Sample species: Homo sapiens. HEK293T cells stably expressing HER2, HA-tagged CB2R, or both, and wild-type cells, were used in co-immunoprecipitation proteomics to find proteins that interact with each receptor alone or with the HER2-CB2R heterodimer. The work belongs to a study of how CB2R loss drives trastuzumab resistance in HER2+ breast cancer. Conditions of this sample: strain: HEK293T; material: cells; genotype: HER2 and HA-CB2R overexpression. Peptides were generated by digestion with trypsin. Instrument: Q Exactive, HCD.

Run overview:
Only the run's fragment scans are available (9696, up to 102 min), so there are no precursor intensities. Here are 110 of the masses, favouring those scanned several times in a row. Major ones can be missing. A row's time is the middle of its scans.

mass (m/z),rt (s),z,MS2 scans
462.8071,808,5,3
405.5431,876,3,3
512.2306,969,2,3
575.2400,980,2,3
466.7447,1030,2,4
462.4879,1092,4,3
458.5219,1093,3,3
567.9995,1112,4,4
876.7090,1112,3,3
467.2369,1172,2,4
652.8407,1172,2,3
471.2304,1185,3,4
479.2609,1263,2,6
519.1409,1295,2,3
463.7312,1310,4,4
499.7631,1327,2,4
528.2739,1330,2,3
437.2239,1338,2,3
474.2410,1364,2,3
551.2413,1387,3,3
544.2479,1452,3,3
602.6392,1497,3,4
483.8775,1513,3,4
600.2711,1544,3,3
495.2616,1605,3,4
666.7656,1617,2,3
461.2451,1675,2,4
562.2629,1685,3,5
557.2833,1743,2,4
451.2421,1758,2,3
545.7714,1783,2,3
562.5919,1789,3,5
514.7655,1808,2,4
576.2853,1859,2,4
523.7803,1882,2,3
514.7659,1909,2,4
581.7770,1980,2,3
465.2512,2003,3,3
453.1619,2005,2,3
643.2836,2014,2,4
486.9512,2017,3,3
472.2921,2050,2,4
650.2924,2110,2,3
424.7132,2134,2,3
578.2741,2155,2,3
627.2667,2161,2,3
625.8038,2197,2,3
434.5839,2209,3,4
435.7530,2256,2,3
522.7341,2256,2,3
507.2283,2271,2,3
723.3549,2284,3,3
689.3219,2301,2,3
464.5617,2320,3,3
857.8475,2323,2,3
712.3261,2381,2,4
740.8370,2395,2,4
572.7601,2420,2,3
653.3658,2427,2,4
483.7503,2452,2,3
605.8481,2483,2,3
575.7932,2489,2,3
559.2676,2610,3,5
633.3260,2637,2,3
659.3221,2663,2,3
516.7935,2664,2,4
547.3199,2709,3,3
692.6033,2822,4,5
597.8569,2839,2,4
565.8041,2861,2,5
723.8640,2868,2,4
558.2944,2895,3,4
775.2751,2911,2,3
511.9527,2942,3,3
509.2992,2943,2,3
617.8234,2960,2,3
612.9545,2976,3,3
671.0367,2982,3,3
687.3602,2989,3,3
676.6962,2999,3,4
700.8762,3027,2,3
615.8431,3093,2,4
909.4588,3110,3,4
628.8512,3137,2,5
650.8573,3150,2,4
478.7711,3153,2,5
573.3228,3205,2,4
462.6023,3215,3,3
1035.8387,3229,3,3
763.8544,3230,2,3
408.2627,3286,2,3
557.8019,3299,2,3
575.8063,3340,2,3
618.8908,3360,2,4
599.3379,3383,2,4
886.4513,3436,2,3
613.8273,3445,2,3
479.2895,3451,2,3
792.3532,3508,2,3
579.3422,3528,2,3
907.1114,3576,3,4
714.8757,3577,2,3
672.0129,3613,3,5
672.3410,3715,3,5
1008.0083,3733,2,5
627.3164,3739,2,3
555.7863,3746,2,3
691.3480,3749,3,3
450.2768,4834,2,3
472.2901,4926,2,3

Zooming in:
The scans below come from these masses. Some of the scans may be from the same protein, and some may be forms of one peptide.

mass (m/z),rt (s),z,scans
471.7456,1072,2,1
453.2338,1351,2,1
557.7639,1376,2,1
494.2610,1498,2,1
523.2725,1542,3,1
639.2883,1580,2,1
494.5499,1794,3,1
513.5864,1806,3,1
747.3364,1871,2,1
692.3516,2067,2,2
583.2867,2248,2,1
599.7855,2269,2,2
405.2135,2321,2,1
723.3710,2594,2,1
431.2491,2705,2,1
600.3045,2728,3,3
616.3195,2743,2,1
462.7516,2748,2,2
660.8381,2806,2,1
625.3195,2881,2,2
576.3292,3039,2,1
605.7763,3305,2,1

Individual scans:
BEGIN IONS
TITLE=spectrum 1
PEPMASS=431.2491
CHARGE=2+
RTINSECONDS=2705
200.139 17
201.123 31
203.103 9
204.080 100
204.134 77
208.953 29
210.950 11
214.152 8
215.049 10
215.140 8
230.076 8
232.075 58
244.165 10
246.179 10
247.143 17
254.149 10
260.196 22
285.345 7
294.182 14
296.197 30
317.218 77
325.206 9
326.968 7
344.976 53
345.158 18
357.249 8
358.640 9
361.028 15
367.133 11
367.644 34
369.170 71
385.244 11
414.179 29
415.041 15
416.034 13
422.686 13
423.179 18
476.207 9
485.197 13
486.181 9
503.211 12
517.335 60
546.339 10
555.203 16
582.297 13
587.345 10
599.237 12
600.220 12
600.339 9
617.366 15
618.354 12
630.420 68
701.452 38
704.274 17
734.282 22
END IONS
First choice: C(+57.02)AISILGK (confidence 0.98)
Interpreted peaks: 204.134 = y(2), 317.218 = y(3), 517.335 = y(5), 630.420 = y(6), 701.452 = y(7), 232.075 = b(2), 345.158 = b(3), 414.179 = b(4)-18, 204.080 = a(2), 201.123 = internal-IS, 385.244 = internal-AISI

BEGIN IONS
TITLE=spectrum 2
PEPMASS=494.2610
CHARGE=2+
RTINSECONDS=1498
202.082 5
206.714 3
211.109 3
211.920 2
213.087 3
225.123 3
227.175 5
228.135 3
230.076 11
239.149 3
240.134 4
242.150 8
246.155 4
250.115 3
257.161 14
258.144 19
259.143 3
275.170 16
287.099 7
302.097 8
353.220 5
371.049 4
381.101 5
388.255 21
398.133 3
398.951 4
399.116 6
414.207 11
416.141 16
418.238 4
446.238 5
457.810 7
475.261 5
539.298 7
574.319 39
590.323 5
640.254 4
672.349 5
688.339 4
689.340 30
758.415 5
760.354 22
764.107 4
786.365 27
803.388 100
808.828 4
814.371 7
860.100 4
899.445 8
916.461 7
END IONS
First choice: ALNDGELQK (confidence 0.99)
Interpreted peaks: 275.170 = y(2), 388.255 = y(3), 574.319 = y(5), 689.340 = y(6), 803.388 = y(7), 916.461 = y(8), 257.161 = y(2)-18, 258.144 = y(2)-17, 786.365 = y(7)-17, 899.445 = y(8)-17, 202.082 = internal-ND-28, 228.135 = internal-LN, 230.076 = internal-ND, 242.150 = internal-LQ, 287.099 = internal-NDG, 302.097 = internal-DGE, 416.141 = internal-NDGE

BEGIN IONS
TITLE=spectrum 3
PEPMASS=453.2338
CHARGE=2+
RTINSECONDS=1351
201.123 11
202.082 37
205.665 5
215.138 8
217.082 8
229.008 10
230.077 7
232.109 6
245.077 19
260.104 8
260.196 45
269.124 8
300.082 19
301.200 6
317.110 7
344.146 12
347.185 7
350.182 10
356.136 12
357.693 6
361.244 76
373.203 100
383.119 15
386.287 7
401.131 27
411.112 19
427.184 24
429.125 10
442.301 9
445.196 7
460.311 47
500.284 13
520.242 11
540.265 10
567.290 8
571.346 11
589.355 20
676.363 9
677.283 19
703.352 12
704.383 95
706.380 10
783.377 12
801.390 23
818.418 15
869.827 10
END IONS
First choice: SNDEVTIK (confidence 0.99)
Interpreted peaks: 260.196 = y(2), 361.244 = y(3), 460.311 = y(4), 589.355 = y(5), 704.383 = y(6), 818.418 = y(7), 202.082 = b(2), 317.110 = b(3), 442.301 = y(4)-18, 571.346 = y(5)-18, 801.390 = y(7)-17, 300.082 = b(3)-17, 429.125 = b(4)-17, 201.123 = internal-VT, 215.138 = internal-TI, 217.082 = internal-DE-28, 230.077 = internal-ND, 245.077 = internal-DE, 344.146 = internal-DEV, 445.196 = internal-DEVT

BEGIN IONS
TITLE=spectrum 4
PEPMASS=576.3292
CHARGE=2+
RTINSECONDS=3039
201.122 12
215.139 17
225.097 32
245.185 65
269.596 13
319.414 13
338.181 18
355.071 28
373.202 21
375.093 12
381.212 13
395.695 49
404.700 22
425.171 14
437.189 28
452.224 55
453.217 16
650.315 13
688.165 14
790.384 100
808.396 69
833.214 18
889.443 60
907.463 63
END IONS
First choice: SHINPTGTVLL (confidence 0.99)
Interpreted peaks: 245.185 = y(2), 225.097 = b(2), 338.181 = b(3), 452.224 = b(4), 808.396 = b(8), 404.700 = b(8)^2, 907.463 = b(9), 790.384 = b(8)-18, 395.695 = b(8)-18^2, 889.443 = b(9)-18, 201.122 = internal-TV

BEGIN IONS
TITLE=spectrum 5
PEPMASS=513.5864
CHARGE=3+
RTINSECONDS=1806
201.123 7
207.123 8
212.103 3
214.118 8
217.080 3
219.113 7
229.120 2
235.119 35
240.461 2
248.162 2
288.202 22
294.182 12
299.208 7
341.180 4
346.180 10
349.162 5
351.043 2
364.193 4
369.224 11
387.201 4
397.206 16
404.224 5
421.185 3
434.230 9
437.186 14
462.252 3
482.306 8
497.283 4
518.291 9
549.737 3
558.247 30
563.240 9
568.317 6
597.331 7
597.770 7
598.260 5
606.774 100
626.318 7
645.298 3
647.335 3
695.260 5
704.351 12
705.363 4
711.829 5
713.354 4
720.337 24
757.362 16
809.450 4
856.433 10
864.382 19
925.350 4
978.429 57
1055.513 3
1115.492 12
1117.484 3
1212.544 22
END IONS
First choice: VGGIPHNC(+57.02)GETELR (confidence 0.99)
Interpreted peaks: 288.202 = y(2), 518.291 = y(4), 647.335 = y(5), 704.351 = y(6), 864.382 = y(7), 978.429 = y(8), 1115.492 = y(9), 558.247 = y(9)^2, 1212.544 = y(10), 606.774 = y(10)^2, 720.337 = y(13)^2, 214.118 = b(3), 549.737 = y(9)-17^2, 597.770 = y(10)-18^2, 598.260 = y(10)-17^2, 711.829 = y(13)-17^2, 207.123 = internal-PH-28, 235.119 = internal-PH, 349.162 = internal-PHN, 695.260 = internal-PHNC(+57.02)GE

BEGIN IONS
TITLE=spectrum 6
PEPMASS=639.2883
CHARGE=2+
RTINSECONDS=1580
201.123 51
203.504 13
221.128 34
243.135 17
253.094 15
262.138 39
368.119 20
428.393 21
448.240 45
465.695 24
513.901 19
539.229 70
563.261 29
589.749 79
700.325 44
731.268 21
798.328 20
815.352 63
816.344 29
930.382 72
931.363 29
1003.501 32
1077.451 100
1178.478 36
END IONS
First choice: VTFDDHDSVDK (confidence 0.99)
Interpreted peaks: 262.138 = y(2), 448.240 = y(4), 563.261 = y(5), 700.325 = y(6), 815.352 = y(7), 930.382 = y(8), 465.695 = y(8)^2, 1077.451 = y(9), 539.229 = y(9)^2, 1178.478 = y(10), 589.749 = y(10)^2, 201.123 = b(2), 798.328 = y(7)-17, 253.094 = internal-DH, 368.119 = internal-DDH

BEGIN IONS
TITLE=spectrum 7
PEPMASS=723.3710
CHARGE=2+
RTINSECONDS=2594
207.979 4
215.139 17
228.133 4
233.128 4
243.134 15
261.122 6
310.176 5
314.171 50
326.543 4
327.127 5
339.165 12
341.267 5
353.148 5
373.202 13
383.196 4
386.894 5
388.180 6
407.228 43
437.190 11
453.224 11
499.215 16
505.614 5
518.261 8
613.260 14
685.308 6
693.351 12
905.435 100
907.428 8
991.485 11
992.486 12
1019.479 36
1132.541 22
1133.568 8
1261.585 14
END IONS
First choice: AIEINPDSAQPYK (confidence 0.99)
Interpreted peaks: 310.176 = y(2), 407.228 = y(3), 693.351 = y(6), 905.435 = y(8), 453.224 = y(8)^2, 1019.479 = y(9), 314.171 = b(3), 518.261 = y(4)-17, 215.139 = internal-IE-28, 228.133 = internal-IN, 233.128 = internal-PY-28, 243.134 = internal-IE, 261.122 = internal-PY, 327.127 = internal-NPD, 499.215 = internal-PDSAQ

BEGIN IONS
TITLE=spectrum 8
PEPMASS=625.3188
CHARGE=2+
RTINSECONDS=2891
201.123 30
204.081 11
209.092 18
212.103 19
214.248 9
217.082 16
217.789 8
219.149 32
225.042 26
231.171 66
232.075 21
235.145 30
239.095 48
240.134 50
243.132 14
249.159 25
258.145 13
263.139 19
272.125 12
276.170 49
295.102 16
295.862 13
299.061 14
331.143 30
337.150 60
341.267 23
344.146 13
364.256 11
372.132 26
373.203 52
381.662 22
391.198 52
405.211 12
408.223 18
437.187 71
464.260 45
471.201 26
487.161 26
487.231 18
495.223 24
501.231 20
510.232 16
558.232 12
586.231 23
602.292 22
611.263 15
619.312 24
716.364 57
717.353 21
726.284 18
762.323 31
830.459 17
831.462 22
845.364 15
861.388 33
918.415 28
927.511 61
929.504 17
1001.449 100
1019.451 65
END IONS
First choice: FKDPNC(+57.02)VGTVL (confidence 0.99)
Interpreted peaks: 231.171 = y(2), 276.170 = b(2), 391.198 = b(3), 602.292 = b(5), 762.323 = b(6), 381.662 = b(6)^2, 861.388 = b(7), 918.415 = b(8), 1019.451 = b(9), 510.232 = b(9)^2, 1001.449 = b(9)-18, 501.231 = b(9)-18^2, 240.134 = internal-VGT-18, 258.145 = internal-VGT, 372.132 = internal-PNC(+57.02), 471.201 = internal-PNC(+57.02)V, 487.161 = internal-DPNC(+57.02)

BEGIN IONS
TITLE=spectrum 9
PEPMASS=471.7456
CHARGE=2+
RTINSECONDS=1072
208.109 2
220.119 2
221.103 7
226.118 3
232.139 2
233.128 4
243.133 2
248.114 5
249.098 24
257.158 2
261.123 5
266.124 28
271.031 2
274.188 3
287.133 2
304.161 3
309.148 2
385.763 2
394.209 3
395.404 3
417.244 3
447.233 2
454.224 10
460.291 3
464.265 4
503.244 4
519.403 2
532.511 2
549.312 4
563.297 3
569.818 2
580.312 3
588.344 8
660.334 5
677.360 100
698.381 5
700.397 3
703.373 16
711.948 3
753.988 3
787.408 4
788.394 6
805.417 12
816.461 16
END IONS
First choice: HQPYLER (confidence 0.99)
Interpreted peaks: 304.161 = y(2), 417.244 = y(3), 580.312 = y(4), 677.360 = y(5), 805.417 = y(6), 266.124 = b(2), 287.133 = y(2)-17, 660.334 = y(5)-17, 787.408 = y(6)-18, 788.394 = y(6)-17, 394.209 = y(6)-18^2, 248.114 = b(2)-18, 249.098 = b(2)-17, 226.118 = internal-QP, 233.128 = internal-PY-28, 243.133 = internal-LE, 261.123 = internal-PY

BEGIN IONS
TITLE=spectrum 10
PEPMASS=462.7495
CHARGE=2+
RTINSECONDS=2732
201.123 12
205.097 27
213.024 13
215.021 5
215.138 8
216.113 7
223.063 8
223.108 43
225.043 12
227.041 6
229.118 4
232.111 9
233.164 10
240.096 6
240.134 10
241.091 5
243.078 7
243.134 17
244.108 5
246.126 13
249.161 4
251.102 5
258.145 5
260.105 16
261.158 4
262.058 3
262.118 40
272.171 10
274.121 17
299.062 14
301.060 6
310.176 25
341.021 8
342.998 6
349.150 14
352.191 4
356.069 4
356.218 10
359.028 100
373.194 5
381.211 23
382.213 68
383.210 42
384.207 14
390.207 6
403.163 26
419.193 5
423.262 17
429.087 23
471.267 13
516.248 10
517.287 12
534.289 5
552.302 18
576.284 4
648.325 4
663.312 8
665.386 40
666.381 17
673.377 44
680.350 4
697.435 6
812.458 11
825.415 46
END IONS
First choice: VC(+57.02)LELYK (confidence 0.98)
Interpreted peaks: 310.176 = y(2), 423.262 = y(3), 552.302 = y(4), 665.386 = y(5), 825.415 = y(6), 260.105 = b(2), 373.194 = b(3), 534.289 = y(4)-18, 232.111 = a(2)

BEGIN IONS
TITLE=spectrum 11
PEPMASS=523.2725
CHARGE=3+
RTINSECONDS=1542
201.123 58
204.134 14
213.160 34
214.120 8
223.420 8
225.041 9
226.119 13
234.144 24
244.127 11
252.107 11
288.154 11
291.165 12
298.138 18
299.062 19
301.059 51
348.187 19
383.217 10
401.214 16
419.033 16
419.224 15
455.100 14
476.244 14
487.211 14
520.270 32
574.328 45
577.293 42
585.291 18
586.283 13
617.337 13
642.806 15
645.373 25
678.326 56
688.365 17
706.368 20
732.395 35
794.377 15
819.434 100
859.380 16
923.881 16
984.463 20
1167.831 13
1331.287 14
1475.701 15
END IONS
First choice: IVADK(+57.02)DYSVTANSK (confidence 0.70) or something unlisted (confidence 0.30)
Interpreted peaks: 234.144 = y(2), 348.187 = y(3), 419.224 = y(4), 520.270 = y(5), 706.368 = y(7), 984.463 = y(9), 585.291 = y(10)^2, 642.806 = y(11)^2, 678.326 = y(12)^2, 213.160 = b(2), 401.214 = y(4)-18, 688.365 = y(7)-18, 288.154 = internal-SVT, 487.211 = internal-ADK(+57.02)D

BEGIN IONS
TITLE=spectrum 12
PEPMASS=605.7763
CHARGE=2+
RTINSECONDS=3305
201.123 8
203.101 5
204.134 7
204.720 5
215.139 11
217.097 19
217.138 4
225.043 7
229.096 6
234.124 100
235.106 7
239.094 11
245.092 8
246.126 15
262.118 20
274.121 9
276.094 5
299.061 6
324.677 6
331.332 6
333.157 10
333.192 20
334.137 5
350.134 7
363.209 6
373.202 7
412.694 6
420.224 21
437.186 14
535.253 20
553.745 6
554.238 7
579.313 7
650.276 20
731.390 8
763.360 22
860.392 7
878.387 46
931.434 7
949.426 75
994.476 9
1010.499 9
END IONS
First choice: NFADIDDSWK (confidence 0.99)
Interpreted peaks: 333.192 = y(2), 420.224 = y(3), 535.253 = y(4), 650.276 = y(5), 763.360 = y(6), 878.387 = y(7), 949.426 = y(8), 262.118 = b(2), 333.157 = b(3), 245.092 = b(2)-17, 234.124 = a(2), 274.121 = internal-SW, 334.137 = internal-FAD

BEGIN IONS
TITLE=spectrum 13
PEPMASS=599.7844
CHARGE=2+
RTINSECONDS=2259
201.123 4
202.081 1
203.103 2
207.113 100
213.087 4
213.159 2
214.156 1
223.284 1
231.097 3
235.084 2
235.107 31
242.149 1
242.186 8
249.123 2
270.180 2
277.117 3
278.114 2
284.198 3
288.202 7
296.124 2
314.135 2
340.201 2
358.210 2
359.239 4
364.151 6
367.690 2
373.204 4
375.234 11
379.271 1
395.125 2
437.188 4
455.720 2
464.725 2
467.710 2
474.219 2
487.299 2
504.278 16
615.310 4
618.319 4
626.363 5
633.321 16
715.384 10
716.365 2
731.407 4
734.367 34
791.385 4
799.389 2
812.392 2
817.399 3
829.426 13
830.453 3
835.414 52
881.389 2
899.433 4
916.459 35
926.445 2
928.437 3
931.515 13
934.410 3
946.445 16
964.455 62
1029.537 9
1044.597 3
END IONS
First choice: SFETTEESLR (confidence 0.99)
Interpreted peaks: 288.202 = y(2), 375.234 = y(3), 504.278 = y(4), 633.321 = y(5), 734.367 = y(6), 367.690 = y(6)^2, 835.414 = y(7), 964.455 = y(8), 235.107 = b(2), 364.151 = b(3), 358.210 = y(3)-17, 615.310 = y(5)-18, 716.365 = y(6)-18, 817.399 = y(7)-18, 946.445 = y(8)-18, 474.219 = y(8)-17^2, 207.113 = a(2), 201.123 = internal-SL, 203.103 = internal-TT, 213.087 = internal-ET-18, 231.097 = internal-ET, 249.123 = internal-FE-28, 277.117 = internal-FE

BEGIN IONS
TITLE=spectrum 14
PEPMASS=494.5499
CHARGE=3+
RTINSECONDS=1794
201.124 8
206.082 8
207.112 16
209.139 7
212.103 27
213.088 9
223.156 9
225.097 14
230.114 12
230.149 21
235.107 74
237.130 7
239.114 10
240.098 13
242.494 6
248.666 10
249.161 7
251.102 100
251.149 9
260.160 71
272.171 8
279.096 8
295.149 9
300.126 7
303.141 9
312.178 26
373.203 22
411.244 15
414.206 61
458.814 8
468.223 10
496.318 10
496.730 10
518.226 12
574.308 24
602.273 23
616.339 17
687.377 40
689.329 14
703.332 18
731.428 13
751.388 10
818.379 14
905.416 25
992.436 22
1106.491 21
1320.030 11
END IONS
First choice: DYPNSSEDYVHR (confidence 0.99)
Interpreted peaks: 312.178 = y(2), 411.244 = y(3), 574.308 = y(4), 689.329 = y(5), 818.379 = y(6), 905.416 = y(7), 992.436 = y(8), 496.730 = y(8)^2, 1106.491 = y(9), 602.273 = y(10)^2, 279.096 = b(2), 295.149 = y(2)-17, 251.102 = a(2)

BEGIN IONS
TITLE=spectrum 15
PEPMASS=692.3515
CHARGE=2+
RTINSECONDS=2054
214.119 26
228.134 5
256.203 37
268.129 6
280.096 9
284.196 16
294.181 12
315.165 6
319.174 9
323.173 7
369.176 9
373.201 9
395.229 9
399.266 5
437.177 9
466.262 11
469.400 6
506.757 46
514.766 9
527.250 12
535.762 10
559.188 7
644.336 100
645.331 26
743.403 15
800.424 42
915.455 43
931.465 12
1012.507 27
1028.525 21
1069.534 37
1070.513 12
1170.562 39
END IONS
First choice: NVTGPDGVPVEGSR (confidence 0.99)
Interpreted peaks: 319.174 = y(3), 644.336 = y(6), 743.403 = y(7), 800.424 = y(8), 915.455 = y(9), 1012.507 = y(10), 506.757 = y(10)^2, 1069.534 = y(11), 1170.562 = y(12), 214.119 = b(2), 315.165 = b(3), 369.176 = internal-PDGV

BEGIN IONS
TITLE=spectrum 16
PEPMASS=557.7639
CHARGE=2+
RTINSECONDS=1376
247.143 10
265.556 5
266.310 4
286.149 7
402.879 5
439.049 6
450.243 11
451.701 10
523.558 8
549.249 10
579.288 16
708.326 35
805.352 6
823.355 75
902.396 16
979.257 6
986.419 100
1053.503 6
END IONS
First choice: KYDEEFQR (confidence 0.99)
Interpreted peaks: 450.243 = y(3), 579.288 = y(4), 708.326 = y(5), 823.355 = y(6), 986.419 = y(7), 286.149 = y(2)-17, 805.352 = y(6)-18, 549.249 = parent-17^2

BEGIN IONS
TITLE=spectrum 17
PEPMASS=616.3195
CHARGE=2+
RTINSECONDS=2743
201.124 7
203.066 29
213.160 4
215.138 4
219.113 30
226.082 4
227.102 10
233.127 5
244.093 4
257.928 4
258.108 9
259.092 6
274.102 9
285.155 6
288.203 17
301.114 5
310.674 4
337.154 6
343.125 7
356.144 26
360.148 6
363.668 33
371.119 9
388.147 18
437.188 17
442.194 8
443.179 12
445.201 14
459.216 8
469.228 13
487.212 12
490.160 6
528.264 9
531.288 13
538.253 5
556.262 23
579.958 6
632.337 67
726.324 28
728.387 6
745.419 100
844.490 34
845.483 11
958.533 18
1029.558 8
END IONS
First choice: SDANVLTNELR (confidence 0.99)
Interpreted peaks: 288.203 = y(2), 531.288 = y(4), 632.337 = y(5), 745.419 = y(6), 844.490 = y(7), 958.533 = y(8), 1029.558 = y(9), 203.066 = b(2), 274.102 = b(3), 388.147 = b(4), 487.212 = b(5), 728.387 = y(6)-17, 371.119 = b(4)-17, 360.148 = a(4), 459.216 = a(5), 213.160 = internal-VL, 215.138 = internal-LT, 226.082 = internal-NE-18, 244.093 = internal-NE, 285.155 = internal-ANV, 301.114 = internal-DAN

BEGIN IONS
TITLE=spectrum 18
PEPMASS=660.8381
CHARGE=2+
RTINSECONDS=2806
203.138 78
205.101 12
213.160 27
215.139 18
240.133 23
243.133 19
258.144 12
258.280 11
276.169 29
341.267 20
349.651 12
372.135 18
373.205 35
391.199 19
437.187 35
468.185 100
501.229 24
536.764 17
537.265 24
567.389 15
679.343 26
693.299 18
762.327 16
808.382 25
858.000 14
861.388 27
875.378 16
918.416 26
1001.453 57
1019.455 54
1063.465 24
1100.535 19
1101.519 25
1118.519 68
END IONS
Against scan 8, this peptide measures about 71.04 Da heavier. Recurring here: that scan's b(2), b(3), b(6), b(7), b(8) and b(9).
First choice: FKDPNC(+57.02)VGTVLA (confidence 0.99)
Interpreted peaks: 203.138 = y(2), 276.169 = b(2), 391.199 = b(3), 762.327 = b(6), 861.388 = b(7), 918.416 = b(8), 1019.455 = b(9), 1118.519 = b(10), 1001.453 = b(9)-18, 501.229 = b(9)-18^2, 1100.535 = b(10)-18, 1101.519 = b(10)-17, 213.160 = internal-VL, 240.133 = internal-VGT-18, 258.144 = internal-VGT, 372.135 = internal-PNC(+57.02)

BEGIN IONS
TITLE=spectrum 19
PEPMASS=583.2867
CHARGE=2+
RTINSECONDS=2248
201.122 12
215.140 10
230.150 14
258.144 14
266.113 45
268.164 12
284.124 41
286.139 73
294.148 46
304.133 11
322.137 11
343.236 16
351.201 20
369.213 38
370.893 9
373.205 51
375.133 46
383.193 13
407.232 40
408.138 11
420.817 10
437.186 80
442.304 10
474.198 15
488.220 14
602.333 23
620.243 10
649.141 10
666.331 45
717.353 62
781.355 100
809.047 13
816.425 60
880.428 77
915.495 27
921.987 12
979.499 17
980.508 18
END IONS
First choice: GEVVDC(+57.02)VIM(+15.99)K (confidence 0.99)
Interpreted peaks: 294.148 = y(2), 407.232 = y(3), 666.331 = y(5), 781.355 = y(6), 880.428 = y(7), 979.499 = y(8), 286.139 = b(3), 230.150 = y(2)-64, 343.236 = y(3)-64, 442.304 = y(4)-64, 602.333 = y(5)-64, 816.425 = y(7)-64, 915.495 = y(8)-64, 258.144 = a(3), 375.133 = internal-VDC(+57.02), 474.198 = internal-VVDC(+57.02), 488.220 = internal-DC(+57.02)VI, 980.508 = y(8) iso1

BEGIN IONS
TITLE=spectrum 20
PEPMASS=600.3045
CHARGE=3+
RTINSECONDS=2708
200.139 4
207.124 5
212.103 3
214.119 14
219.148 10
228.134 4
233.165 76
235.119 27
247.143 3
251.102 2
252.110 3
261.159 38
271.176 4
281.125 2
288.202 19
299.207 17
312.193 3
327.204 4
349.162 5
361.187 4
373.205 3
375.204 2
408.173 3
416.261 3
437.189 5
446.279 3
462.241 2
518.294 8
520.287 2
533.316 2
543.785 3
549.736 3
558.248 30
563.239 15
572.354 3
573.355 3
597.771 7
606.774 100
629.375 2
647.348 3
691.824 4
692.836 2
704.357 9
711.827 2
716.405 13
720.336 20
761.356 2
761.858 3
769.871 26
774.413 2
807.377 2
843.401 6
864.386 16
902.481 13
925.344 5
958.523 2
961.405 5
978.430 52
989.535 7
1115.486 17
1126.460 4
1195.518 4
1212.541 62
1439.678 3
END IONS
Against scan 5, this peptide measures about 260.15 Da heavier. Shared peaks include scan 5's y(6), y(7), y(8), y(9), y(9)^2, y(10), y(10)^2 and y(13)^2.
First choice: IFVGGIPHNC(+57.02)GETELR (confidence 0.99)
Interpreted peaks: 288.202 = y(2), 518.294 = y(4), 704.357 = y(6), 864.386 = y(7), 978.430 = y(8), 1115.486 = y(9), 558.248 = y(9)^2, 1212.541 = y(10), 606.774 = y(10)^2, 1439.678 = y(13), 720.336 = y(13)^2, 769.871 = y(14)^2, 843.401 = y(15)^2, 261.159 = b(2), 691.824 = b(13)^2, 271.176 = y(2)-17, 961.405 = y(8)-17, 549.736 = y(9)-17^2, 1195.518 = y(10)-17, 597.771 = y(10)-18^2, 711.827 = y(13)-17^2, 761.356 = y(14)-17^2, 233.165 = a(2), 207.124 = internal-PH-28, 214.119 = internal-VGG, 219.148 = internal-FV-28, 228.134 = internal-GGI, 235.119 = internal-PH, 247.143 = internal-FV, 252.110 = internal-HN, 327.204 = internal-VGGI, 349.162 = internal-PHN, 361.187 = internal-FVGG, 761.858 = y(14)-17^2 iso1

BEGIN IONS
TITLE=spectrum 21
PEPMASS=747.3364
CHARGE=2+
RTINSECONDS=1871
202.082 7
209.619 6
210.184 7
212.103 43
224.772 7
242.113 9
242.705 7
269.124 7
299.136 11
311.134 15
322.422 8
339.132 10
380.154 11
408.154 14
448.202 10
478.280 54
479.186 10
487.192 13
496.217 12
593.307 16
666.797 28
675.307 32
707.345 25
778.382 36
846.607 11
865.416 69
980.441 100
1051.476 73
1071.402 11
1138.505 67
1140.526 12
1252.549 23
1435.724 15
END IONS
First choice: SGPNSADSANDGFVR (confidence 0.99)
Interpreted peaks: 478.280 = y(4), 593.307 = y(5), 707.345 = y(6), 778.382 = y(7), 865.416 = y(8), 980.441 = y(9), 1051.476 = y(10), 1138.505 = y(11), 1252.549 = y(12), 675.307 = y(13)^2, 242.113 = b(3), 666.797 = y(13)-17^2, 339.132 = b(4)-17, 496.217 = b(6)-18, 202.082 = internal-NS, 212.103 = internal-PN, 269.124 = internal-GPN, 299.136 = internal-PNS

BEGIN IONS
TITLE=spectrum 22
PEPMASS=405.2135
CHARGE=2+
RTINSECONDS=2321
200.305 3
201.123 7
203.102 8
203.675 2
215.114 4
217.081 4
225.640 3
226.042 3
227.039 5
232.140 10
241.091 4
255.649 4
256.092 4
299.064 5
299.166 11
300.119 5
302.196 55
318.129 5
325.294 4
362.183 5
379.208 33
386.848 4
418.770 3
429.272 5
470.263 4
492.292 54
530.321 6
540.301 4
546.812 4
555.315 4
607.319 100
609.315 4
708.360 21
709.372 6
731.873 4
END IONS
First choice: TTDLFGR (confidence 0.99)
Interpreted peaks: 232.140 = y(2), 379.208 = y(3), 492.292 = y(4), 607.319 = y(5), 708.360 = y(6), 203.102 = b(2), 318.129 = b(3), 215.114 = y(2)-17, 362.183 = y(3)-17, 300.119 = b(3)-18, 217.081 = internal-TD

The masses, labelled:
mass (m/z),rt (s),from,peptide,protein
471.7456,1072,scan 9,HQPYLER,DDX17
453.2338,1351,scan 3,SNDEVTIK,TFG
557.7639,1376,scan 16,KYDEEFQR,CSE1L
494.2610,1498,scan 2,ALNDGELQK,ST13P4 (or a close relative)
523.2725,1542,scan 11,IVADK(+57.02)DYSVTANSK (uncertain),"LDHB, if the peptide is right"
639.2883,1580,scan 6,VTFDDHDSVDK,HNRNPA1 (or a close relative)
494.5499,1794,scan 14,DYPNSSEDYVHR,DDX17
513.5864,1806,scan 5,VGGIPHNC(+57.02)GETELR,DAZAP1
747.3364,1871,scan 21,SGPNSADSANDGFVR,HNRNPF
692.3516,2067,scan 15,NVTGPDGVPVEGSR,YBX3
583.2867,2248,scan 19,GEVVDC(+57.02)VIM(+15.99)K,DAZAP1
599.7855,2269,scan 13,SFETTEESLR,HNRNPA2B1
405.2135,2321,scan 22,TTDLFGR,HNRNPF
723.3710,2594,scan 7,AIEINPDSAQPYK,ST13P4 (or a close relative)
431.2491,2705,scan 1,C(+57.02)AISILGK,LDHB
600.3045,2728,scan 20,IFVGGIPHNC(+57.02)GETELR,DAZAP1
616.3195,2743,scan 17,SDANVLTNELR,PSMA4
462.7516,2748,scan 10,VC(+57.02)LELYK,UBA1 (or a close relative)
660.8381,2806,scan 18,FKDPNC(+57.02)VGTVLA,DAZAP1
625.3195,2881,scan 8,FKDPNC(+57.02)VGTVL,DAZAP1
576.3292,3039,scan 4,SHINPTGTVLL,GLA
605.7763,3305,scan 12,NFADIDDSWK,GLA

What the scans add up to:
- Scans 2 and 7: 2 peptides of Putative protein FAM10A4 (ST13P4, Q8IZP2). These scans cover residues 120-128 and 170-182 of its 240 residues. Each could also come from a close relative.
- Scans 4 and 12: 2 peptides of Alpha-galactosidase A (GLA, P06280). These scans cover residues 228-237 and 405-415 of its 429 residues.
- Scans 5, 8, 18, 19 and 20: 5 peptides of DAZ-associated protein 1 (DAZAP1, Q96EP5). These scans cover residues 34-43, 58-69 and 115-130 of its 407 residues.
- Scans 9 and 14: 2 peptides of Probable ATP-dependent RNA helicase DDX17 (DDX17, Q92841). These scans cover residues 235-241 and 494-505 of its 729 residues.
- Scans 21 and 22: 2 peptides of Heterogeneous nuclear ribonucleoprotein F (HNRNPF, P52597). These scans cover residues 100-114 and 256-262 of its 415 residues.